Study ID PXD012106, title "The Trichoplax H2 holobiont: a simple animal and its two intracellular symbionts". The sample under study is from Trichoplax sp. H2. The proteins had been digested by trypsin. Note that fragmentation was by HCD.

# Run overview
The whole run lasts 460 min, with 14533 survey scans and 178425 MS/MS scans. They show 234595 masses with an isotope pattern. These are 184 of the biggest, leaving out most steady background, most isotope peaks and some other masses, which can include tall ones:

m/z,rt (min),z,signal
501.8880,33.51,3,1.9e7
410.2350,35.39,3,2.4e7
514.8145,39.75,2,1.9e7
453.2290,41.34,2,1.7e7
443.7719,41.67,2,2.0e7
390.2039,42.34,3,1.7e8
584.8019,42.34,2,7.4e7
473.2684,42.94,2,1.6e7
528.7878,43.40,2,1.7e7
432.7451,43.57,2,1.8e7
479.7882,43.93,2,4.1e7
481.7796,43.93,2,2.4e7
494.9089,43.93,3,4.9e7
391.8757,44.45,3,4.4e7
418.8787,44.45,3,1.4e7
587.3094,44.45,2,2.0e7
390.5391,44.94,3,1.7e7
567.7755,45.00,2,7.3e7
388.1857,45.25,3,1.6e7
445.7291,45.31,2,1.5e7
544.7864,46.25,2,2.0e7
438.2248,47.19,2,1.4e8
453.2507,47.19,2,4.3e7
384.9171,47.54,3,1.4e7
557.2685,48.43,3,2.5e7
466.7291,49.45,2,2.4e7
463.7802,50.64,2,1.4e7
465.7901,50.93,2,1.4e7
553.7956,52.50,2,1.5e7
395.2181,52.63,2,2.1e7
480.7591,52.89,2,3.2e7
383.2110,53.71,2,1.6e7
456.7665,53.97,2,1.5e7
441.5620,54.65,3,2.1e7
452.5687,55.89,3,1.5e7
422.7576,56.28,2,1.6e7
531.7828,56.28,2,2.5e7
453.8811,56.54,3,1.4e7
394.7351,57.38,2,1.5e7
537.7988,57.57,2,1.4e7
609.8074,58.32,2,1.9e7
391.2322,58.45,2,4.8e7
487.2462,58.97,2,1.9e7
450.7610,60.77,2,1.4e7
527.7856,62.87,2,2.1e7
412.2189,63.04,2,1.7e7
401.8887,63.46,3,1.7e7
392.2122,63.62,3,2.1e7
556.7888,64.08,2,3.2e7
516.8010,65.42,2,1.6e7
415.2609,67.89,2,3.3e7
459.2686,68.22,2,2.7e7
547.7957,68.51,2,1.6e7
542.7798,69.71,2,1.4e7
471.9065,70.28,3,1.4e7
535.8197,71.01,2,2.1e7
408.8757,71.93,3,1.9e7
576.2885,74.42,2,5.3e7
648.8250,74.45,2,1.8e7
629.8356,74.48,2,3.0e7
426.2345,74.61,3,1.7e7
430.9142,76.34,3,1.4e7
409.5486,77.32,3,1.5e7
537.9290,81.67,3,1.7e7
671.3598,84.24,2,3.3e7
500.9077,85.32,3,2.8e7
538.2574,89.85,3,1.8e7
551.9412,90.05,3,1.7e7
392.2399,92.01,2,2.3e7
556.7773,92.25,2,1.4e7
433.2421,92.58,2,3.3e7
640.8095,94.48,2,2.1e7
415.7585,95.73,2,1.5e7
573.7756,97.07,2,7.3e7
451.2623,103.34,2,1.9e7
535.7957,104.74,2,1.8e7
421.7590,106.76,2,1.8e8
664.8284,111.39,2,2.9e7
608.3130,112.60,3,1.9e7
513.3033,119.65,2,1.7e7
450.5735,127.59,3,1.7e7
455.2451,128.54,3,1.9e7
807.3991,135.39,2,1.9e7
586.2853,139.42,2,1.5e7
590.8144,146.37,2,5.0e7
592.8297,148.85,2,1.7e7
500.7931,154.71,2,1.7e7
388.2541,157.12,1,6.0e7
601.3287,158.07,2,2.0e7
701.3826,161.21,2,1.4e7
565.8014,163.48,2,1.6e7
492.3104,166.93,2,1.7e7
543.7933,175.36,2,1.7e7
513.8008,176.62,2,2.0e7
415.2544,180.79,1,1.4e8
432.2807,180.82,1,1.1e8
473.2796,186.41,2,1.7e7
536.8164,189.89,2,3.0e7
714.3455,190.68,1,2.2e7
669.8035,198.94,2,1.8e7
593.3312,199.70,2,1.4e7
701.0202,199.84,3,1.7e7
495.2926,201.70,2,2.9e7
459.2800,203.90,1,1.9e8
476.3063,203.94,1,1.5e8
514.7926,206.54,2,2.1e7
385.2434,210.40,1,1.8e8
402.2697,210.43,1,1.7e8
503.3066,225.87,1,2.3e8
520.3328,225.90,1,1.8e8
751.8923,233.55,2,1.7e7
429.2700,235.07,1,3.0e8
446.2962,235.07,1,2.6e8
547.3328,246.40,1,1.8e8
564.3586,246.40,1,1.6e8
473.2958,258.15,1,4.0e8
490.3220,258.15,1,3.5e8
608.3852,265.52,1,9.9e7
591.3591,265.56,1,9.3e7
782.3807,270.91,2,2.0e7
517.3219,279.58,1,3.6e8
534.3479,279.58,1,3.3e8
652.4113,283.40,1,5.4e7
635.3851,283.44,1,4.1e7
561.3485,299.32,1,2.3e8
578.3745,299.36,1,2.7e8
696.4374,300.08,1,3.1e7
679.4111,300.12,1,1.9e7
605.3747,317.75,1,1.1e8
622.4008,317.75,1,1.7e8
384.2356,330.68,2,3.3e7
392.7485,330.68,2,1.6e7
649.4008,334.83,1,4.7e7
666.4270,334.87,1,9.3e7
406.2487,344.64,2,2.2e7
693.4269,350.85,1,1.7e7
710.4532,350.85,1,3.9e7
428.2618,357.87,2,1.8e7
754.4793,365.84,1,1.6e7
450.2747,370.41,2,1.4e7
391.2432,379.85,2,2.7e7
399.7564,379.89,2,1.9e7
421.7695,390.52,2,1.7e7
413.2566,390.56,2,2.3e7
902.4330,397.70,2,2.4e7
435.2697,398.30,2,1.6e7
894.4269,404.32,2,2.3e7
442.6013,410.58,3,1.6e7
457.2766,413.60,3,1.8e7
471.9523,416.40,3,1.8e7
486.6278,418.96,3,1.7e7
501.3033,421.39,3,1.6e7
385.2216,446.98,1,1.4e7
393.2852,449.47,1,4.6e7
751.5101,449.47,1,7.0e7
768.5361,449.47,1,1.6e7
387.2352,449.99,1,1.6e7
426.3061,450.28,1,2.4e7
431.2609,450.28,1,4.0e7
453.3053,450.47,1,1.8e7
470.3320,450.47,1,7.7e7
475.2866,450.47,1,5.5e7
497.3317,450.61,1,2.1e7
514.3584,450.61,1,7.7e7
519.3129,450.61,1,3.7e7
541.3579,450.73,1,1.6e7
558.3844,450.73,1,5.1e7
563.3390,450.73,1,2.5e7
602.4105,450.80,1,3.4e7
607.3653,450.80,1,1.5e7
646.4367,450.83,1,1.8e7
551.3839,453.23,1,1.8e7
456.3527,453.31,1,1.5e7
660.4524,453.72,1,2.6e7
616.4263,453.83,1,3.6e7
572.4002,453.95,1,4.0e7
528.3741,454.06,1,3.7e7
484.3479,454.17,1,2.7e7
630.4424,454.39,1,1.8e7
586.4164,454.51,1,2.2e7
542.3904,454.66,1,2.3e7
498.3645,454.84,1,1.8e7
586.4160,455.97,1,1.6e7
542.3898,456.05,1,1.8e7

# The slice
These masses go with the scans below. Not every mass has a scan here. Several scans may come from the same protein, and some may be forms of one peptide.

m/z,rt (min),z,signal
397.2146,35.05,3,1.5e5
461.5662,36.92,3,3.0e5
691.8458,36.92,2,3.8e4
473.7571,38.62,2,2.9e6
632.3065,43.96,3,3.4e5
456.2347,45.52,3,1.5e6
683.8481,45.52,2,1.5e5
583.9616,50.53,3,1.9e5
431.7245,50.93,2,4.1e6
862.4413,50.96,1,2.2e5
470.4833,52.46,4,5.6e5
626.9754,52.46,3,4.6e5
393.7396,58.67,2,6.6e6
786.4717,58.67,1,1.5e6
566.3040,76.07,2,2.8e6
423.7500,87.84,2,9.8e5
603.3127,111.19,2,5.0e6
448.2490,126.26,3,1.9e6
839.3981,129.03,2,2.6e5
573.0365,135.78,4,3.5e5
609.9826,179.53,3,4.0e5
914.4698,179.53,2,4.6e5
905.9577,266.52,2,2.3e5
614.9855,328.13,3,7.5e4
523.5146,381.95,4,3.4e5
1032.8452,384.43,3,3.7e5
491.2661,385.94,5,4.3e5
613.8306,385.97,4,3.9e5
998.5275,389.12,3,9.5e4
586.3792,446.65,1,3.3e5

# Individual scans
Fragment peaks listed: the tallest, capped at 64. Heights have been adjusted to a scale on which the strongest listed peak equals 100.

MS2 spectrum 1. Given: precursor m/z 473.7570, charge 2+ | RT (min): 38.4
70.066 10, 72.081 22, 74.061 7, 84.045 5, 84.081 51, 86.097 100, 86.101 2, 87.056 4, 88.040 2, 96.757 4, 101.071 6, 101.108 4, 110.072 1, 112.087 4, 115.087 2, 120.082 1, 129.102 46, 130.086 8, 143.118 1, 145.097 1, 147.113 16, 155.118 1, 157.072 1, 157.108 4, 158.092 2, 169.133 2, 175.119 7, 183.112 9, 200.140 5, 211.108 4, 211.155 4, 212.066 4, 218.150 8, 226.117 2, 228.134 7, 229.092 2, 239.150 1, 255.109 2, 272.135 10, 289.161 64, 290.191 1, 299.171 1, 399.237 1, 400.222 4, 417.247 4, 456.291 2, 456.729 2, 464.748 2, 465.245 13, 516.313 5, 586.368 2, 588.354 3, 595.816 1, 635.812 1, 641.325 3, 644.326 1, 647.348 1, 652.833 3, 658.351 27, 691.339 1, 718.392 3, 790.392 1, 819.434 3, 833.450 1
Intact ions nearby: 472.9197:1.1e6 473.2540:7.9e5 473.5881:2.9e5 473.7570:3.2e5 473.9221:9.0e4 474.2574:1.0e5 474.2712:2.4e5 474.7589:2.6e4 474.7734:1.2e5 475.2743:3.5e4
Candidate: RVSISDNR
P(correct): 99%
Source protein: Dolichyl-diphosphooligosaccharide--protein glycosyltransferase subunit 1 (TRIADDRAFT_56383, B3RXZ4, Trichoplax adhaerens)
Peak annotations:
86.097  L/I immonium
289.161  y2
658.351  b6
72.081  V immonium
465.245  precursor-17^2+
272.135  y2-17
175.119  y1
157.108  y1-18
87.056  N immonium
112.087  R-17 immonium
641.325  b6-17
88.040  D immonium
158.092  y1-17
464.748  precursor-18^2+
456.291  b4
691.339  y6
239.150  b2-17

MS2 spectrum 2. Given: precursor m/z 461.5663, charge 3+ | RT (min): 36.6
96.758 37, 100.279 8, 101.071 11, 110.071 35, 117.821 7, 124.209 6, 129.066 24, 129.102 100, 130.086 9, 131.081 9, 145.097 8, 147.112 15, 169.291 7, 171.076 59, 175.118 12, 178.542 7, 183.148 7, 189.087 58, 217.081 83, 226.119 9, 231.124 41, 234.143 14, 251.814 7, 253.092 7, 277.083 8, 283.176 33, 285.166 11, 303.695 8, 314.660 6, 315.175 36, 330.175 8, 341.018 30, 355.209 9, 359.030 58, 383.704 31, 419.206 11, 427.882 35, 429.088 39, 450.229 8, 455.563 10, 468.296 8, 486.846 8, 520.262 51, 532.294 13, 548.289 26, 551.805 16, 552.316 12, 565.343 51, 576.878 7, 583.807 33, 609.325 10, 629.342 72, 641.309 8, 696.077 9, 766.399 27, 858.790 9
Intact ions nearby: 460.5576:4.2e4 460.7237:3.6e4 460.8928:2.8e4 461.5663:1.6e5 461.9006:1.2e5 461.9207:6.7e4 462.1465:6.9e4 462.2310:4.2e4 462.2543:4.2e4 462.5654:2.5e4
Candidate: TDASNKHPLM[Oxidation]PR
P(correct): 99%
Source protein: Dolichyl-diphosphooligosaccharide--protein glycosyltransferase subunit 1 (TRIADDRAFT_56383, B3RXZ4, Trichoplax adhaerens)
Peak annotations:
217.081  b2
629.342  y5
189.087  a2
565.343  y5-64
315.175  y5^2+
427.882  y11^3+
110.071  H immonium
583.807  y10^2+
283.176  y5-64^2+
383.704  y6^2+
766.399  y6
548.289  y9^2+
551.805  y10-64^2+
532.294  y4
175.118  y1
419.206  y3
455.563  precursor-18^3+
355.209  y3-64
330.175  int. SNK

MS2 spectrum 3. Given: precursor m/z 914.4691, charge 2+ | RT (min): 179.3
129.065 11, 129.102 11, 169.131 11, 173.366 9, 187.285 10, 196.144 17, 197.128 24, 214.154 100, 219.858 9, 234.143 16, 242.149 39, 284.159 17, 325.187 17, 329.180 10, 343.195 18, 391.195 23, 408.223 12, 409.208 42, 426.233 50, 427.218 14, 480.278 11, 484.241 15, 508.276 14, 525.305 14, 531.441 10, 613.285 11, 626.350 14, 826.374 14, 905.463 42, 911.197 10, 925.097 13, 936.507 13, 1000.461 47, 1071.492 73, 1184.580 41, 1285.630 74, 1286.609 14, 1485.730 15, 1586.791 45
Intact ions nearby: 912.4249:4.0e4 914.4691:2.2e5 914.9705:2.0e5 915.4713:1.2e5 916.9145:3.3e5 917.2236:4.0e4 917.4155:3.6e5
Candidate: QITTVTLASSNVESYSK
P(correct): 99%
Source protein: Dolichyl-diphosphooligosaccharide--protein glycosyltransferase subunit 1 (TRIADDRAFT_56383, B3RXZ4, Trichoplax adhaerens)
Peak annotations:
214.154  a2
1285.630  y12
1071.492  y10
426.233  b4-18
1000.461  y9
1586.791  y15
905.463  precursor-18^2+
1184.580  y11
242.149  b2
343.195  b3
325.187  b3-18
234.143  y2
484.241  y4
1485.730  y14
525.305  b5-18
427.218  b4-17
626.350  b6-18
613.285  y5
129.102  y1-18

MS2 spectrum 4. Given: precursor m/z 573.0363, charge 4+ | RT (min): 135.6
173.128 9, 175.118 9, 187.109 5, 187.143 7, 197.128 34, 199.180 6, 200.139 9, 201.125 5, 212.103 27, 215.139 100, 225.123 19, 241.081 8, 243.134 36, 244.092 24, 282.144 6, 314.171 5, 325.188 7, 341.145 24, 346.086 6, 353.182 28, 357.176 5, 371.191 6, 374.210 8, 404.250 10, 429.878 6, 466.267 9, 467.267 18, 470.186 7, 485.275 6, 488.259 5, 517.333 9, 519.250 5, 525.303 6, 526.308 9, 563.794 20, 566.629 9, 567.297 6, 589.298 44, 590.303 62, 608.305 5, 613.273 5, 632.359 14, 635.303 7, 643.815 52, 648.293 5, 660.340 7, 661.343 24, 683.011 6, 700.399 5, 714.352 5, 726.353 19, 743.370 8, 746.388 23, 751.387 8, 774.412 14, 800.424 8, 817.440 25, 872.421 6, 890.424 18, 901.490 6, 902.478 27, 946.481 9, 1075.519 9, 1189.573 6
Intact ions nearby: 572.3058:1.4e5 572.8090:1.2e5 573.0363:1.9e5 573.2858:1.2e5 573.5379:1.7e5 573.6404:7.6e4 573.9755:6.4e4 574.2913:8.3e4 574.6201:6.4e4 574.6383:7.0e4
Candidate: IEEFKDQLPNEEANDLKEK
P(correct): 99%
Source protein: Uncharacterized protein (TRIADDRAFT_64372, B3SBY2, Trichoplax adhaerens)
Peak annotations:
215.139  a2
643.815  y11^2+
243.134  b2
817.440  y7
341.145  int. PNE
225.123  b2-18
890.424  b7
632.359  y5
404.250  y3
946.481  y8
1075.519  y9
517.333  y4
800.424  y7-17
470.186  int. PNEE
635.303  y11-17^2+
325.188  int. LPN
485.275  int. KDQL
683.011  y17^3+
1189.573  y10
872.421  b7-18
519.250  b4
357.176  int. DQL

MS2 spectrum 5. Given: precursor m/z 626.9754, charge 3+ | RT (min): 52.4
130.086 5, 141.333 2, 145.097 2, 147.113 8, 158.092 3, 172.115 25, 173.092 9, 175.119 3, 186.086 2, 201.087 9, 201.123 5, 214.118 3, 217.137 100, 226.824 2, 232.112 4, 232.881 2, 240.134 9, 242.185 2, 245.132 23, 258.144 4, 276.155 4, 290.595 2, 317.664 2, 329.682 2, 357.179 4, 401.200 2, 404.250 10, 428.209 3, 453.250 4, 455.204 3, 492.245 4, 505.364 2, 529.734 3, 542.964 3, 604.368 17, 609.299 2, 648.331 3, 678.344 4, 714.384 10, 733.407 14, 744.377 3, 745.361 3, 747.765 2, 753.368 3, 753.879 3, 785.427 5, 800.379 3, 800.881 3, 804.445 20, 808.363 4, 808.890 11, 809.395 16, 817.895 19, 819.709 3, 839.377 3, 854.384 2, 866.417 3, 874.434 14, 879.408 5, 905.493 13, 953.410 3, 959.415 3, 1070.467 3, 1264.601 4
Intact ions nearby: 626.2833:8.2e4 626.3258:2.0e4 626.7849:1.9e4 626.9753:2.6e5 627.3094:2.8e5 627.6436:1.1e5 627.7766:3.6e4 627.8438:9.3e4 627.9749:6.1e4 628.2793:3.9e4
Candidate: MLENKDNETAESIKEK
P(correct): 99%
Source protein: Uncharacterized protein (TRIADDRAFT_64372, B3SBY2, Trichoplax adhaerens)
Peak annotations:
217.137  a2
245.132  b2
804.445  y7
817.895  y14^2+
604.368  y5
809.395  y14-18^2+ M+1
733.407  y6
874.434  y15^2+
905.493  y8
808.890  y14-18^2+
404.250  y3
201.087  int. AE
173.092  int. TA
147.113  y1
201.123  int. SI
130.086  y1-17
276.155  y2
258.144  y2-18
357.179  int. LEN
453.250  y8^2+
753.368  y13^2+
401.200  int. AESI
145.097  int. TA-28
242.185  int. IK

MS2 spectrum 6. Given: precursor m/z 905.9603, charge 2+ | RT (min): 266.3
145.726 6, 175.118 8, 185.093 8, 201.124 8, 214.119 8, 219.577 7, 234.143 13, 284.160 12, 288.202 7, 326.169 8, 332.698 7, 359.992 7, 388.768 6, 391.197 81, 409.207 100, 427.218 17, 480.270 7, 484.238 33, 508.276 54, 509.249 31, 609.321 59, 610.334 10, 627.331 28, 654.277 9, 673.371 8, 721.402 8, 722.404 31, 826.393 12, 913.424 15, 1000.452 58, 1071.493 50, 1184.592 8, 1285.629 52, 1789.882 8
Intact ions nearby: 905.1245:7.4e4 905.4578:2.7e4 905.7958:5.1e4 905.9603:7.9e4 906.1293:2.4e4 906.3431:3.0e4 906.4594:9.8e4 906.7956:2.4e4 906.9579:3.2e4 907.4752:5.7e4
Compared with scan 3, the neutral mass is about 17.02 Da lighter. Recurring here: scan 3's y2, y4, y9, y10, y11 and y12. Shifted by that mass: scan 3's b3 to 326.169.
Candidate: [Gln->pyro-Glu]-QITTVTLASSNVESYSK
P(correct): 99%
Source protein: Dolichyl-diphosphooligosaccharide--protein glycosyltransferase subunit 1 (TRIADDRAFT_56383, B3RXZ4, Trichoplax adhaerens)
Peak annotations:
409.207  b4-18
609.321  b6-18
1000.452  y9
508.276  b5-18
1285.629  y12
1071.493  y10
484.238  y4
722.404  b7-18
627.331  b6
427.218  b4
913.424  y8
234.143  y2
826.393  y7
1184.592  y11
326.169  b3
214.119  int. NV
201.124  int. TV

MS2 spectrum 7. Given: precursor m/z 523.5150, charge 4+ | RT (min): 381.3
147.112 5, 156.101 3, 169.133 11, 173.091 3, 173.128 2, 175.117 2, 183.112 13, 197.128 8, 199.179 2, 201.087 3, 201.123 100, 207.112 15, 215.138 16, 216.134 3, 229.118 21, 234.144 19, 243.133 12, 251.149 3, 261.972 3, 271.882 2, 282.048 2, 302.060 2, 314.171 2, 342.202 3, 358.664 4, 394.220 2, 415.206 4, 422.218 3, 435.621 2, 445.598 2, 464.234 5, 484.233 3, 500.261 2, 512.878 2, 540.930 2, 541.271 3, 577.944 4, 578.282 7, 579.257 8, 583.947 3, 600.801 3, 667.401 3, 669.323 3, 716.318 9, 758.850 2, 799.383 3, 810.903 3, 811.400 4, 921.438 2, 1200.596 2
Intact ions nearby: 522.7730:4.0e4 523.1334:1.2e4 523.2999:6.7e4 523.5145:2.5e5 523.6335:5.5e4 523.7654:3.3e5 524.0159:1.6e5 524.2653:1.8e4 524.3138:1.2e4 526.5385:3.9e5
Candidate: DLIEAVNHAEGILHDTESK
P(correct): 99%
Source protein: Uncharacterized protein (TRIADDRAFT_64372, B3SBY2, Trichoplax adhaerens)
Peak annotations:
201.123  a2
229.118  b2
234.144  y2
215.138  int. IE-28
243.133  int. IE
716.318  y6
579.257  y5
147.112  y1
464.234  y4
415.206  y7^2+
811.400  y7-18
358.664  y6^2+
583.947  y16^3+
173.091  y3-18^2+
201.087  int. EA
216.134  y2-18
810.903  y15^2+
251.149  int. LH
484.233  y13^3+
342.202  b3
314.171  int. IEA
540.930  y15^3+
500.261  y9^2+

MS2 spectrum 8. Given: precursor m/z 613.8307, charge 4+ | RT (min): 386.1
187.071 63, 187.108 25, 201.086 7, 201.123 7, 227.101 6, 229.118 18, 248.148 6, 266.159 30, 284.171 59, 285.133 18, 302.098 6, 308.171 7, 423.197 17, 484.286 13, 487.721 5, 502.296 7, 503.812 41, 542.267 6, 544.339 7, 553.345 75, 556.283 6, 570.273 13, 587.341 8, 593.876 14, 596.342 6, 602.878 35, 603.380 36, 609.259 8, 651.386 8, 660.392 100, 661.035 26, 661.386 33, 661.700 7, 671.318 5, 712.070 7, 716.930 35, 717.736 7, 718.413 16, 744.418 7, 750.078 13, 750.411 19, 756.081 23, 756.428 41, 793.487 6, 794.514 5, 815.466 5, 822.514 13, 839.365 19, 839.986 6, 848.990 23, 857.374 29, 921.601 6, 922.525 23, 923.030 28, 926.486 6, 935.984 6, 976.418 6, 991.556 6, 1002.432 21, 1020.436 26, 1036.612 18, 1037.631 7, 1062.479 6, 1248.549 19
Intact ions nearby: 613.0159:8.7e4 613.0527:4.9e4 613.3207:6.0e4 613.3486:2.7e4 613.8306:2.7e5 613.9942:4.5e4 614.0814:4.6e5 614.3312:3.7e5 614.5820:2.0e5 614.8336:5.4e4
Candidate: DADGLHFTYLDVVGRPVISIHK
P(correct): 99%
Source protein: Dolichyl-diphosphooligosaccharide--protein glycosyltransferase subunit 1 (TRIADDRAFT_56383, B3RXZ4, Trichoplax adhaerens)
Peak annotations:
660.392  y12^2+
553.345  y10^2+
187.071  b2
284.171  y2
503.812  y9^2+
603.380  y11^2+ M+1
716.930  y13^2+
602.878  y11^2+
266.159  y2-18
857.374  b8
923.030  y16^2+ M+1
661.035  y17^3+
1020.436  b9
756.081  y20^3+
848.990  y15^2+
922.525  y16^2+
1002.432  b9-18
839.365  b8-18
1248.549  b11
229.118  int. LD
285.133  int. HF
423.197  int. DGLH
593.876  y11-18^2+
484.286  y4
609.259  b6
651.386  y12-18^2+
201.123  int. IS
308.171  int. GLH
544.339  y10-18^2+
717.736  y19^3+
839.986  y15-18^2+
302.098  b3
793.487  y7

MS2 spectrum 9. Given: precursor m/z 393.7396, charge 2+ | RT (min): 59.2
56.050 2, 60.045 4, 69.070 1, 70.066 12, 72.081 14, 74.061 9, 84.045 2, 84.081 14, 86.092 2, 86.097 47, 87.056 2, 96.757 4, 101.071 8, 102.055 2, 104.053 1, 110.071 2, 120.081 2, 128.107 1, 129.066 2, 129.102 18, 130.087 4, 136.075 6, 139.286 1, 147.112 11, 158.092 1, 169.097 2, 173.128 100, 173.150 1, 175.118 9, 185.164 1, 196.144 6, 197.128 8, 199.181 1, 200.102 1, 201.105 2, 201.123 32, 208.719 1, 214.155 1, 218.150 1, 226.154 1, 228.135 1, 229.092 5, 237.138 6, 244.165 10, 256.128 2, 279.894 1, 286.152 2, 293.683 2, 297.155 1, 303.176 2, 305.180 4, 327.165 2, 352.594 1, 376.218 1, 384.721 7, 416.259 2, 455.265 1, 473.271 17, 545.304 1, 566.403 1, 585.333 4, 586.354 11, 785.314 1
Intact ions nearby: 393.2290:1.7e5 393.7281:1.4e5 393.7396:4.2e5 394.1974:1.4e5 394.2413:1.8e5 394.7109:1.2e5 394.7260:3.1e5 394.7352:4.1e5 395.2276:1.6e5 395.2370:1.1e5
Candidate: TVLPASAK
P(correct): 99%
Source protein: Dolichyl-diphosphooligosaccharide--protein glycosyltransferase subunit 1 (TRIADDRAFT_56383, B3RXZ4, Trichoplax adhaerens)
Peak annotations:
173.128  a2
86.097  L/I immonium
201.123  b2
129.102  y1-18
473.271  y5
72.081  V immonium
84.081  K-17 immonium
70.066  P immonium
586.354  y6
147.112  y1
74.061  a1
237.138  y5^2+
305.180  y3
60.045  S immonium
130.087  y1-17
327.165  int. PASA
169.097  int. PA
293.683  y6^2+
256.128  int. PAS
218.150  y2
455.265  y5-18
228.135  y5-18^2+
376.218  y4

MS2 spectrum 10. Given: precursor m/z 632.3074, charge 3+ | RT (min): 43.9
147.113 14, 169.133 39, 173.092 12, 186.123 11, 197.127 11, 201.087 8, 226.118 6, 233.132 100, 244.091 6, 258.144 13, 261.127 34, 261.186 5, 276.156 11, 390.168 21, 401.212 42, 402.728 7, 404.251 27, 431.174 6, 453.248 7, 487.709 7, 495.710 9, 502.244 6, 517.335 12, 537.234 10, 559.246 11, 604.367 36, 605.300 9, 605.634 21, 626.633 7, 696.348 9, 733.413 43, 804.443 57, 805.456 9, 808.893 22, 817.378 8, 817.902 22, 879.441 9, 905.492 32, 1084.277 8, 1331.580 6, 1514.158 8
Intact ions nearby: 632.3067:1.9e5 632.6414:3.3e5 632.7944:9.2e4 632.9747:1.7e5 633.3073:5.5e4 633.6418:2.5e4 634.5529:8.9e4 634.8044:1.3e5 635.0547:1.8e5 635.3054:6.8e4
Against scan 5, this peptide measures about 16.00 Da heavier. Recurring here: scan 5's y2, y3, y5, y6, y7, y8, y8^2+ and y14^2+. Shifted by that mass: scan 5's b2 to 261.127.
Candidate: M[Oxidation]LENKDNETAESIKEK
P(correct): 99%
Source protein: Uncharacterized protein (TRIADDRAFT_64372, B3SBY2, Trichoplax adhaerens)
Peak annotations:
233.132  a2
804.443  y7
733.413  y6
604.367  y5
261.127  b2
905.492  y8
404.251  y3
817.902  y14^2+
808.893  y14-18^2+
390.168  b3
147.113  y1
258.144  y2-18
517.335  y4
173.092  int. TA
197.127  b2-64
276.156  y2
537.234  b9-18^2+
696.348  y12^2+
495.710  b8^2+
201.087  int. AE
453.248  y8^2+
402.728  y7^2+
626.633  precursor-17^3+
244.091  int. EN

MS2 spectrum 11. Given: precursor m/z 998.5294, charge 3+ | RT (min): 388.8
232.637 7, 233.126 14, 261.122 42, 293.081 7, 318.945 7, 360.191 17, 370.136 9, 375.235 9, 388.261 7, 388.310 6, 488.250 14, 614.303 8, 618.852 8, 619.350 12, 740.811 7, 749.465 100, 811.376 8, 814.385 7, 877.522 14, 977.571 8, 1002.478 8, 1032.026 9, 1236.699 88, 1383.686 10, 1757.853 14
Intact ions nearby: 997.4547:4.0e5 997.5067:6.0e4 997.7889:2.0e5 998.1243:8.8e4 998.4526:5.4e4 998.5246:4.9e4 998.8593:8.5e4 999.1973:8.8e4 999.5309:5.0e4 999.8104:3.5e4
Candidate: GNSEIIDGTTVHSYLGIPYVQPPIGPLR
P(correct): 60%
Source protein: Carboxylic ester hydrolase (TRIADDRAFT_32071, B3SA25, Trichoplax adhaerens), if the peptide is right
Peak annotations:
749.465  y7
1236.699  y11
261.122  int. PY
360.191  int. PYV
1757.853  b17
877.522  y8
233.126  int. PY-28
619.350  y11^2+ M+1
375.235  y7^2+
370.136  b4-18
618.852  y11^2+
614.303  b6
814.385  b16-17^2+

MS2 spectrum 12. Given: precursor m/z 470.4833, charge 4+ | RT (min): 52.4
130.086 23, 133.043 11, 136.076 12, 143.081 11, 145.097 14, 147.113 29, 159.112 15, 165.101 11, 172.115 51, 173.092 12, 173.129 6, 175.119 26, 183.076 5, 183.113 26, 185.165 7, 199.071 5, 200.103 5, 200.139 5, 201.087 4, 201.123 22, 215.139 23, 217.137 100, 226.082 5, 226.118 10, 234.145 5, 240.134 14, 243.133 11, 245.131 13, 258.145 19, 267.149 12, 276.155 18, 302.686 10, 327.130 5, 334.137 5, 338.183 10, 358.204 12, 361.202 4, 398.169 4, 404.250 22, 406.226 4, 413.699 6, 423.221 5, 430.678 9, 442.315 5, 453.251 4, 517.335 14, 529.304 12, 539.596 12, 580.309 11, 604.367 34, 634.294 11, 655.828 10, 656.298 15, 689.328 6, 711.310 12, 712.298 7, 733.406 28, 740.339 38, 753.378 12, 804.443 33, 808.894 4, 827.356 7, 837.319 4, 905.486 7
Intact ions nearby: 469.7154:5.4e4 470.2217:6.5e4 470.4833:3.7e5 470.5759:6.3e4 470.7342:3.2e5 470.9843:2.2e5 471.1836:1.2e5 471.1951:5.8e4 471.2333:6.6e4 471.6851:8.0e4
The same neutral mass as scan 5, at another charge and at about the same time. The peaks in common include that scan's y2, y3, y5, y6, y7, y8, y8^2+ and y13^2+.
Candidate: MLENKDNETAESIKEK
P(correct): 99%
Source protein: Uncharacterized protein (TRIADDRAFT_64372, B3SBY2, Trichoplax adhaerens)
Peak annotations:
217.137  a2
604.367  y5
804.443  y7
147.113  y1
733.406  y6
183.113  int. SI-18
215.139  int. LE-28
130.086  y1-17
201.123  int. SI
404.250  y3
258.145  y2-18
276.155  y2
145.097  int. TA-28
517.335  y4
245.131  b2
358.204  y6-18^2+
173.092  int. TA
753.378  y13^2+
243.133  int. LE
302.686  y5^2+
905.486  y8
173.129  int. SI-28
183.076  int. AE-18
201.087  int. AE
453.251  y8^2+
808.894  y14-18^2+

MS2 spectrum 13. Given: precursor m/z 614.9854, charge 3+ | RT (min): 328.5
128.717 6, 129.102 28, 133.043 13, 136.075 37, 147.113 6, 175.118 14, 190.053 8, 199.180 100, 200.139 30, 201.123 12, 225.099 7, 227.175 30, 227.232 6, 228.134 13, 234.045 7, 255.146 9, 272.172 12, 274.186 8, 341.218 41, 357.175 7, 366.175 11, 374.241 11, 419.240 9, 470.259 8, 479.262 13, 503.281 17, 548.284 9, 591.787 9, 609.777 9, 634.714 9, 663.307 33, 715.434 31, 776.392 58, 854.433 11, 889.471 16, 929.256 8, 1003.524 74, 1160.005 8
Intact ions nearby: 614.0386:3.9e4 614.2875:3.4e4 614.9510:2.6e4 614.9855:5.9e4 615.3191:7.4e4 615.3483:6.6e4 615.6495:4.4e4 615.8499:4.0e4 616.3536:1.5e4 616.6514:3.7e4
Candidate: LIDHIFDNC[Carbamidomethyl]VIENIK
P(correct): 99%
Source protein: Dolichyl-diphosphooligosaccharide--protein glycosyltransferase subunit 1 (TRIADDRAFT_56383, B3RXZ4, Trichoplax adhaerens)
Peak annotations:
199.180  a2
715.434  y6
227.175  b2
129.102  y1-18
503.281  y4
479.262  b4
133.043  C(cam) immonium
854.433  b7
374.241  y3
366.175  int. IDH
470.259  int. IENI
357.175  int. IEN
147.113  y1
Likely co-fragmented peptide: LINLLDEFPR, 2+, precursor 615.35. Ions: y1 175.118, y2 272.172, b3 341.218, y3 419.240, y4 548.284, y5 663.307, y6 776.392, y7 889.471, y8 1003.524

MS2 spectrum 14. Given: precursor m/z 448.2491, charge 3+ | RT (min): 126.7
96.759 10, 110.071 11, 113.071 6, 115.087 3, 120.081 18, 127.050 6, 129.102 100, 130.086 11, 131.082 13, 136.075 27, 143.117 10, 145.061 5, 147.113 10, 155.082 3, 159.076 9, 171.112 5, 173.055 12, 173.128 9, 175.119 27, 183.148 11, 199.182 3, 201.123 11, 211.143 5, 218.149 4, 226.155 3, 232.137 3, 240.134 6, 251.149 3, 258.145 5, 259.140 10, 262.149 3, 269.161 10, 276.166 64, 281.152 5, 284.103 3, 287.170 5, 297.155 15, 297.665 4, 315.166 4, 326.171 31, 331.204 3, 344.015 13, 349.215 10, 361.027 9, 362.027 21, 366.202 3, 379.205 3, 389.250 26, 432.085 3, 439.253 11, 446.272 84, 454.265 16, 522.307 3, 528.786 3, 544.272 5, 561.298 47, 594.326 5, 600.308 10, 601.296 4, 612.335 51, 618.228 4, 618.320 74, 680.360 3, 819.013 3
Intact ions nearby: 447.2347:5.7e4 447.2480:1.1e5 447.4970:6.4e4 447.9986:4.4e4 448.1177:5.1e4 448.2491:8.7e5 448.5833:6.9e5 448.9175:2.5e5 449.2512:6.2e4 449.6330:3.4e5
Candidate: no reliable match

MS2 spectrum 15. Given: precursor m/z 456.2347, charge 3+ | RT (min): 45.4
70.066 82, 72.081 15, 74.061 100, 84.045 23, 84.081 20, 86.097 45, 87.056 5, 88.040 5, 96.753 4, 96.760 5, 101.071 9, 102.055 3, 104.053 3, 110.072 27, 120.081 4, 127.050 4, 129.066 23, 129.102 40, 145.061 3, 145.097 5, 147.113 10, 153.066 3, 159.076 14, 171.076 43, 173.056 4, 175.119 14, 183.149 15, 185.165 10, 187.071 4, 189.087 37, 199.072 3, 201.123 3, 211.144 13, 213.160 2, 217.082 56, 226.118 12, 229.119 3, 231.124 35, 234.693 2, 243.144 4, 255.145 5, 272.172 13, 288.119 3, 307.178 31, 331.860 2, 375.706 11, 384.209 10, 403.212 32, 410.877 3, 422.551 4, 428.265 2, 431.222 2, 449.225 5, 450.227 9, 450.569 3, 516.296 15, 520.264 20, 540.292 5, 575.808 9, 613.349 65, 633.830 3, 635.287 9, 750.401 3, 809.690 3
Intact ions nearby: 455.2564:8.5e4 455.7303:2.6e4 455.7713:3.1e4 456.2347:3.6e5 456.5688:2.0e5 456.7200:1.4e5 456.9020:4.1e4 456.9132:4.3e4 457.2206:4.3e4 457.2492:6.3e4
Relative to scan 2, the neutral mass is about 15.99 Da lighter. Shared peaks include that scan's b2 and y1. Shifted by that mass, divided by the ion's charge: that scan's y3 to 403.212, y4 to 516.296, y5 to 613.349, y5^2+ to 307.178, y6 to 750.401.
Candidate: TDASNKHPLMPR
P(correct): 99%
Source protein: Dolichyl-diphosphooligosaccharide--protein glycosyltransferase subunit 1 (TRIADDRAFT_56383, B3RXZ4, Trichoplax adhaerens)
Peak annotations:
74.061  a1
70.066  P immonium
613.349  y5
217.082  b2
86.097  L/I immonium
189.087  a2
403.212  y3
307.178  y5^2+
110.072  H immonium
84.081  K-17 immonium
516.296  y4
183.149  int. PL-28
159.076  int. AS
175.119  y1
272.172  y2
211.144  int. PL
375.706  y6^2+
384.209  y10^3+
575.808  y10^2+
450.227  precursor-18^3+
87.056  N immonium
540.292  y9^2+
255.145  y2-17
88.040  D immonium
187.071  int. DA
243.144  int. NK
422.551  y11^3+
199.072  b2-18
750.401  y6
104.053  M immonium
288.119  b3

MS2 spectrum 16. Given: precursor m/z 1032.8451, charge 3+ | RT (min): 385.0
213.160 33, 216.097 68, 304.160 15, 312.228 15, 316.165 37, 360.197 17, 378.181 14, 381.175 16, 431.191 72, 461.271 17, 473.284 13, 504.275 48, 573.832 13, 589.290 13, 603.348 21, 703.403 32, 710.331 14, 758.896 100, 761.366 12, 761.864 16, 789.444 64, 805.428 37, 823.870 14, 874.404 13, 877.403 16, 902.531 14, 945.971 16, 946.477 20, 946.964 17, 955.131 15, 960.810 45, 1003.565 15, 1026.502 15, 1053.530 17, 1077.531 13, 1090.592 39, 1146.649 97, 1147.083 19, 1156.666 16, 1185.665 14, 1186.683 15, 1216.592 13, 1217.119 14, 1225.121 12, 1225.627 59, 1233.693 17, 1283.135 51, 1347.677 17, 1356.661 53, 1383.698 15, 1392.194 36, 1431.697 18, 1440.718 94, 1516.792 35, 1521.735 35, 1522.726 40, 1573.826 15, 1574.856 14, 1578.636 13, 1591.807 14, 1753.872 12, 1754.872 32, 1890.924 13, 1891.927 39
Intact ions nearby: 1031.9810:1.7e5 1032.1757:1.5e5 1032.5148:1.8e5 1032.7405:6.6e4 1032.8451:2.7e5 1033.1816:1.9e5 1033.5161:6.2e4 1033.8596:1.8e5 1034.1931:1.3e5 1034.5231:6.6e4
Candidate: NTPAFDGTSVTIHYENN[Deamidated]SPFLSVVSLER at M+1
P(correct): 55%
Also possible: NTPAFDGTSVTIHYEN[Deamidated]NSPFLSVVSLER at M+1, probability 20%; NTPAFDGTSVTIHYENNSPFLSVVSLER at M+2, probability 10%
The extra dalton could be deamidation or an isotope peak.
Source protein: Dolichyl-diphosphooligosaccharide--protein glycosyltransferase subunit 1 (TRIADDRAFT_56383, B3RXZ4, Trichoplax adhaerens)
Peak annotations (top candidate):
1146.649  y10
1440.718  y26^2+
431.191  int. PAFD
216.097  b2
789.444  y7
1225.627  y22^2+
1356.661  y24^2+
1283.135  y23^2+
504.275  y4
960.810  y26^3+
1891.927  y16
316.165  int. PAF
1392.194  y25^2+
1754.872  y15
603.348  y5
946.477  y16^2+
1431.697  y26-18^2+
1233.693  y11
1053.530  y18^2+
1347.677  y24-18^2+
1026.502  precursor-18^3+
304.160  y2
1591.807  y14
1217.119  y22-17^2+
902.531  y8
573.832  y10^2+
874.404  b16^2+
1216.592  y22-18^2+

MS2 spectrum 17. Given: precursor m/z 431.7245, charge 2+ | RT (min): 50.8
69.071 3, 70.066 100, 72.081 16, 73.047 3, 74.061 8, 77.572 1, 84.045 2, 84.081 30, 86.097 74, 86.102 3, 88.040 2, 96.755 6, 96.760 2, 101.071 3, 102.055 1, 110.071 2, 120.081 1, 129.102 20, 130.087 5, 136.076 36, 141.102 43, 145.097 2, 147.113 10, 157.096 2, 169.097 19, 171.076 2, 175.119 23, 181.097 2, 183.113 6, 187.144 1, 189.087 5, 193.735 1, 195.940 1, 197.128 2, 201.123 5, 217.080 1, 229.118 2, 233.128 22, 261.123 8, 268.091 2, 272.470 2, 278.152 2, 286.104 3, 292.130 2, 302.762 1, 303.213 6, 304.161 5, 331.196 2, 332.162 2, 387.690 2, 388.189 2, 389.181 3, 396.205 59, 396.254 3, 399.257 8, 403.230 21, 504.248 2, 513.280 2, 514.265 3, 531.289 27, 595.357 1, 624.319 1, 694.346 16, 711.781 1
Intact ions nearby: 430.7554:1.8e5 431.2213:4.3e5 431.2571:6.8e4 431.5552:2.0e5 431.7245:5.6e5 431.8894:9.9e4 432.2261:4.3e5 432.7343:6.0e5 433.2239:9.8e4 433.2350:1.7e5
Candidate: APYQVER
P(correct): 99%
Source protein: Dolichyl-diphosphooligosaccharide--protein glycosyltransferase subunit 1 (TRIADDRAFT_56383, B3RXZ4, Trichoplax adhaerens)
Peak annotations:
70.066  P immonium
396.205  y6^2+
141.102  a2
136.076  Y immonium
531.289  y4
175.119  y1
233.128  int. PY-28
403.230  y3
169.097  b2
72.081  V immonium
694.346  y5
261.123  int. PY
201.123  int. VE-28
304.161  y2
514.265  y4-17
101.071  Q immonium
389.181  int. PYQ
84.045  E-18 immonium
292.130  int. YQ
229.118  int. VE
332.162  b3
387.690  y6-17^2+
513.280  y4-18
102.055  E immonium

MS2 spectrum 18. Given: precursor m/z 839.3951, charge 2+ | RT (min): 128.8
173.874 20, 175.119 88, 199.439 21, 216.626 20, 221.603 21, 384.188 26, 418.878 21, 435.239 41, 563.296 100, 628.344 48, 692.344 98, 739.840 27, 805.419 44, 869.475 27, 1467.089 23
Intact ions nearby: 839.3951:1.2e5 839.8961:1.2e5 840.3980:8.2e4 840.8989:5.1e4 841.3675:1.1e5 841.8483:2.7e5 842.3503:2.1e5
Candidate: SSGGLNNDQIEQM[Oxidation]IR
P(correct): 90%
Source protein: Uncharacterized protein (TRIADDRAFT_64372, B3SBY2, Trichoplax adhaerens)
Peak annotations:
563.296  y4
692.344  y5
175.119  y1
628.344  y5-64
805.419  y6
435.239  y3
384.188  b5-18

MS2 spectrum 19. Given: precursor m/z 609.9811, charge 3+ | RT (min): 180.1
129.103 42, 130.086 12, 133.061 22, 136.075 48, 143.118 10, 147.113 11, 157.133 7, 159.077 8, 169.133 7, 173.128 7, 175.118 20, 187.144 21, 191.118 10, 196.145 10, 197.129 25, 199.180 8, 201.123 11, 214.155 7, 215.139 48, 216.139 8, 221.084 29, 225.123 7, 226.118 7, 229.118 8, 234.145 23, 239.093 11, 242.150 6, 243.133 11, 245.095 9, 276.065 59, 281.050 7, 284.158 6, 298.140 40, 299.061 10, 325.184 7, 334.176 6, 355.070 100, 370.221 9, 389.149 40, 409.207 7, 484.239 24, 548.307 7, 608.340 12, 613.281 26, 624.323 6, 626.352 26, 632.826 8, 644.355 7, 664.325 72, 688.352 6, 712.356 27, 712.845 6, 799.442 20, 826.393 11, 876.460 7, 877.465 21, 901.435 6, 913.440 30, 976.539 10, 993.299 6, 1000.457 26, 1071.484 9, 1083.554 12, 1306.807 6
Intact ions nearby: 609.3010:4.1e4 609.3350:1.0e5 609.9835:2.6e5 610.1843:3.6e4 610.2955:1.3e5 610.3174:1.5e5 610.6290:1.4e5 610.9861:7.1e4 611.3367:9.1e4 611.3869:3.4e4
Same neutral mass as scan 3, at another charge. Shared peaks include scan 3's b2, y2, y4, y5, y9 and y10.
Candidate: QITTVTLASSNVESYSK
P(correct): 99%
Source protein: Dolichyl-diphosphooligosaccharide--protein glycosyltransferase subunit 1 (TRIADDRAFT_56383, B3RXZ4, Trichoplax adhaerens)
Peak annotations:
136.075  Y immonium
129.103  y1-18
298.140  y5-18^2+
913.440  y8
712.356  y6
626.352  b6-18
1000.457  y9
613.281  y5
484.239  y4
234.145  y2
130.086  y1-17
826.393  y7
147.113  y1
1071.484  y10
644.355  b6
325.184  b3-18
225.123  b2-17
214.155  a2
242.150  b2

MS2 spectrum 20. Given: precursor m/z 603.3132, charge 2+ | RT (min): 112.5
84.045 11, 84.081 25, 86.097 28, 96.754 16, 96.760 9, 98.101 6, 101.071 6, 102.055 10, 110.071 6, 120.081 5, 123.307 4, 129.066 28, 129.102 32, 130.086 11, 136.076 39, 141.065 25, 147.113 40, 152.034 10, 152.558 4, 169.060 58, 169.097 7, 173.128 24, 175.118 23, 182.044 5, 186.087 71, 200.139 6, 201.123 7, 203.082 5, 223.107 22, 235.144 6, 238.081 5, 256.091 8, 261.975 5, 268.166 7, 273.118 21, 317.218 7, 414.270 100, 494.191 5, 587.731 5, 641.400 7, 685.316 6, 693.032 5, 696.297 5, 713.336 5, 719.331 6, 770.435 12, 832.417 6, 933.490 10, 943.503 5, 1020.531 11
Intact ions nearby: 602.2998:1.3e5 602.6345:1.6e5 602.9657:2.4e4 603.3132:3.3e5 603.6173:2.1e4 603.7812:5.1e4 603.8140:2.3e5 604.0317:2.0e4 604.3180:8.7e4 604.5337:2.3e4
Candidate: GQSYENIPAVK
P(correct): 99%
Source protein: Dolichyl-diphosphooligosaccharide--protein glycosyltransferase subunit 1 (TRIADDRAFT_56383, B3RXZ4, Trichoplax adhaerens)
Peak annotations:
414.270  y4
186.087  b2
169.060  b2-17
147.113  y1
136.076  Y immonium
129.102  y1-18
86.097  L/I immonium
84.081  K-17 immonium
273.118  b3
770.435  y7
130.086  y1-17
1020.531  y9
84.045  E-18 immonium
933.490  y8
102.055  E immonium
256.091  b3-17
268.166  int. PAV
641.400  y6
317.218  y3
169.097  int. PA
101.071  Q immonium

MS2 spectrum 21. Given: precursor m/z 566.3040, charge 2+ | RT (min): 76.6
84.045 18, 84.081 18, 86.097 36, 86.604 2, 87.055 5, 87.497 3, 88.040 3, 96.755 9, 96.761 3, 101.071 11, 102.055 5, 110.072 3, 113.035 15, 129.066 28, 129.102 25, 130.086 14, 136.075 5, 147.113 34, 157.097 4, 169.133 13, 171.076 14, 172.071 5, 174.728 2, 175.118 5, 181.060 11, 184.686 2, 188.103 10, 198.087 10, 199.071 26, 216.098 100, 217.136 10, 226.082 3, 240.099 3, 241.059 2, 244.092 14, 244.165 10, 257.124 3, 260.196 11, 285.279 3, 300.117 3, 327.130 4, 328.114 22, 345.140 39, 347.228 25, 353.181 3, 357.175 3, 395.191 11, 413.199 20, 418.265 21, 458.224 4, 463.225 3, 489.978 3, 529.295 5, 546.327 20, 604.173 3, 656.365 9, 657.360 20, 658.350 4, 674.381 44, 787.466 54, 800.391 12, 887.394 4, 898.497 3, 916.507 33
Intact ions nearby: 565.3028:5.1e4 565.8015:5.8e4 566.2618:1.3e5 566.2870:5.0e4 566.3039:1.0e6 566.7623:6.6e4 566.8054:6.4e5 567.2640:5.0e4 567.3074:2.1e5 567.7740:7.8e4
Candidate: TNELQQASLK
P(correct): 99%
Source protein: Uncharacterized protein (TRIADDRAFT_64372, B3SBY2, Trichoplax adhaerens)
Peak annotations:
216.098  b2
787.466  y7
674.381  y6
345.140  b3
86.097  L/I immonium
147.113  y1
916.507  y8
199.071  b2-17
347.228  y3
129.102  y1-18
328.114  b3-17
418.265  y4
657.360  y6-17
546.327  y5
84.045  E-18 immonium
84.081  K-17 immonium
130.086  y1-17
244.092  int. NE
101.071  Q immonium
260.196  y2
188.103  a2
198.087  b2-18
656.365  y6-18
102.055  E immonium
529.295  y5-17
87.055  N immonium
458.224  b4
327.130  b3-18
898.497  y8-18
257.124  int. QQ
226.082  int. NE-18
357.175  int. NEL

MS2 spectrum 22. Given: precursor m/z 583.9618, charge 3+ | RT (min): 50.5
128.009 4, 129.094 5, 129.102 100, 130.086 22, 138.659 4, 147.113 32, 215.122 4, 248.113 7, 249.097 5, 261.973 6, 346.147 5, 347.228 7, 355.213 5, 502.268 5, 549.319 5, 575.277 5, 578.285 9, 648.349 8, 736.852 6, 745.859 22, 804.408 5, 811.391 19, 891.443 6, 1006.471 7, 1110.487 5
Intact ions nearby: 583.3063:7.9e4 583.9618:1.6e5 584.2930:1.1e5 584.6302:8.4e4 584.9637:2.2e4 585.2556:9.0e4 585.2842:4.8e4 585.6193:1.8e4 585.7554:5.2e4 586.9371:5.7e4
Candidate: KMLENKDNETAESIK
P(correct): 99%
Source protein: Uncharacterized protein (TRIADDRAFT_64372, B3SBY2, Trichoplax adhaerens)
Peak annotations:
129.102  y1-18
147.113  y1
745.859  y13^2+
130.086  y1-17
811.391  y14^2+
578.285  precursor-17^3+
648.349  y6
1006.471  y9
347.228  y3
891.443  y8
502.268  b4
355.213  b3-18

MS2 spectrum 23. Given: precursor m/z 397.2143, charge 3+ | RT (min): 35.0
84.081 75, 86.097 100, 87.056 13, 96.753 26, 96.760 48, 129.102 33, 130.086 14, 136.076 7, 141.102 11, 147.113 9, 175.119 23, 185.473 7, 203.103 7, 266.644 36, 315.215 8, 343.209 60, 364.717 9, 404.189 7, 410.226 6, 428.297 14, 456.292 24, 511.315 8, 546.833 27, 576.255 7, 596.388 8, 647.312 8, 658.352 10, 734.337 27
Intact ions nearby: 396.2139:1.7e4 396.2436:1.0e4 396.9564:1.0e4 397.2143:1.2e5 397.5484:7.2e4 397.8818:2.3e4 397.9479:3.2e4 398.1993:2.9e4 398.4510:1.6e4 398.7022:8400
Candidate: RVSISDNRDK
P(correct): 99%
Source protein: Dolichyl-diphosphooligosaccharide--protein glycosyltransferase subunit 1 (TRIADDRAFT_56383, B3RXZ4, Trichoplax adhaerens)
Peak annotations:
86.097  L/I immonium
84.081  K-17 immonium
343.209  b3
266.644  y4^2+
129.102  y1-18
734.337  y6
456.292  b4
428.297  a4
130.086  y1-17
87.056  N immonium
658.352  b6
147.113  y1
315.215  a3
647.312  y5

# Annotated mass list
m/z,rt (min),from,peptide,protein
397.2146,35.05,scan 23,RVSISDNRDK,Dolichyl-diphosphooligosaccharide--protein glycosyltransferase subunit 1 (B3RXZ4)
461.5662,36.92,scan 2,TDASNKHPLM[Oxidation]PR,Dolichyl-diphosphooligosaccharide--protein glycosyltransferase subunit 1 (B3RXZ4)
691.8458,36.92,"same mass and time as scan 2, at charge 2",TDASNKHPLM[Oxidation]PR,Dolichyl-diphosphooligosaccharide--protein glycosyltransferase subunit 1 (B3RXZ4)
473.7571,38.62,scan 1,RVSISDNR,Dolichyl-diphosphooligosaccharide--protein glycosyltransferase subunit 1 (B3RXZ4)
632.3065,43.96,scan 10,M[Oxidation]LENKDNETAESIKEK,Uncharacterized protein (B3SBY2)
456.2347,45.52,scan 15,TDASNKHPLMPR,Dolichyl-diphosphooligosaccharide--protein glycosyltransferase subunit 1 (B3RXZ4)
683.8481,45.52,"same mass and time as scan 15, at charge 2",TDASNKHPLMPR,Dolichyl-diphosphooligosaccharide--protein glycosyltransferase subunit 1 (B3RXZ4)
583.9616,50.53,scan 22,KMLENKDNETAESIK,Uncharacterized protein (B3SBY2)
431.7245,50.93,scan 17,APYQVER,Dolichyl-diphosphooligosaccharide--protein glycosyltransferase subunit 1 (B3RXZ4)
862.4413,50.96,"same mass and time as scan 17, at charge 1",APYQVER,Dolichyl-diphosphooligosaccharide--protein glycosyltransferase subunit 1 (B3RXZ4)
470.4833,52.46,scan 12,MLENKDNETAESIKEK,Uncharacterized protein (B3SBY2)
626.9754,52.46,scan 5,MLENKDNETAESIKEK,Uncharacterized protein (B3SBY2)
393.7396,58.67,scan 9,TVLPASAK,Dolichyl-diphosphooligosaccharide--protein glycosyltransferase subunit 1 (B3RXZ4)
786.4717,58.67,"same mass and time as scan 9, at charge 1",TVLPASAK,Dolichyl-diphosphooligosaccharide--protein glycosyltransferase subunit 1 (B3RXZ4)
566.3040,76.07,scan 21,TNELQQASLK,Uncharacterized protein (B3SBY2)
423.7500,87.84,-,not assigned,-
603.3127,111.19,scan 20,GQSYENIPAVK,Dolichyl-diphosphooligosaccharide--protein glycosyltransferase subunit 1 (B3RXZ4)
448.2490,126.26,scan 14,not assigned,-
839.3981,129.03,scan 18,SSGGLNNDQIEQM[Oxidation]IR,Uncharacterized protein (B3SBY2)
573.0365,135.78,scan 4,IEEFKDQLPNEEANDLKEK,Uncharacterized protein (B3SBY2)
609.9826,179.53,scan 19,QITTVTLASSNVESYSK,Dolichyl-diphosphooligosaccharide--protein glycosyltransferase subunit 1 (B3RXZ4)
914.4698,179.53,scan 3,QITTVTLASSNVESYSK,Dolichyl-diphosphooligosaccharide--protein glycosyltransferase subunit 1 (B3RXZ4)
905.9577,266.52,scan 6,[Gln->pyro-Glu]-QITTVTLASSNVESYSK,Dolichyl-diphosphooligosaccharide--protein glycosyltransferase subunit 1 (B3RXZ4)
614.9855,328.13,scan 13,LIDHIFDNC[Carbamidomethyl]VIENIK,Dolichyl-diphosphooligosaccharide--protein glycosyltransferase subunit 1 (B3RXZ4)
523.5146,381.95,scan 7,DLIEAVNHAEGILHDTESK,Uncharacterized protein (B3SBY2)
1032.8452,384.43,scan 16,NTPAFDGTSVTIHYENN[Deamidated]SPFLSVVSLER at M+1 (uncertain),Dolichyl-diphosphooligosaccharide--protein glycosyltransferase subunit 1 (B3RXZ4)
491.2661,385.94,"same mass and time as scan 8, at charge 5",DADGLHFTYLDVVGRPVISIHK,Dolichyl-diphosphooligosaccharide--protein glycosyltransferase subunit 1 (B3RXZ4)
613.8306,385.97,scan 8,DADGLHFTYLDVVGRPVISIHK,Dolichyl-diphosphooligosaccharide--protein glycosyltransferase subunit 1 (B3RXZ4)
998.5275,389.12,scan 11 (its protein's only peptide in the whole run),GNSEIIDGTTVHSYLGIPYVQPPIGPLR (uncertain),"Carboxylic ester hydrolase (B3SA25), if the peptide is right (rests on one peptide)"
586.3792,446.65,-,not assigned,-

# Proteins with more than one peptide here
- Scans 1, 2, 3, 6, 8, 9, 13, 15, 16, 17, 19, 20 and 23: 10 peptides of Dolichyl-diphosphooligosaccharide--protein glycosyltransferase subunit 1 (TRIADDRAFT_56383, B3RXZ4, Trichoplax adhaerens). These scans cover residues 39-60, 121-137, 155-182, 219-229, 233-240, 306-320 and 336-364 of its 541 residues.
- Scans 4, 5, 7, 10, 12, 18, 21 and 22: 6 peptides of Uncharacterized protein (TRIADDRAFT_64372, B3SBY2, Trichoplax adhaerens). These scans cover residues 477-491, 505-542 and 548-574 of its 603 residues.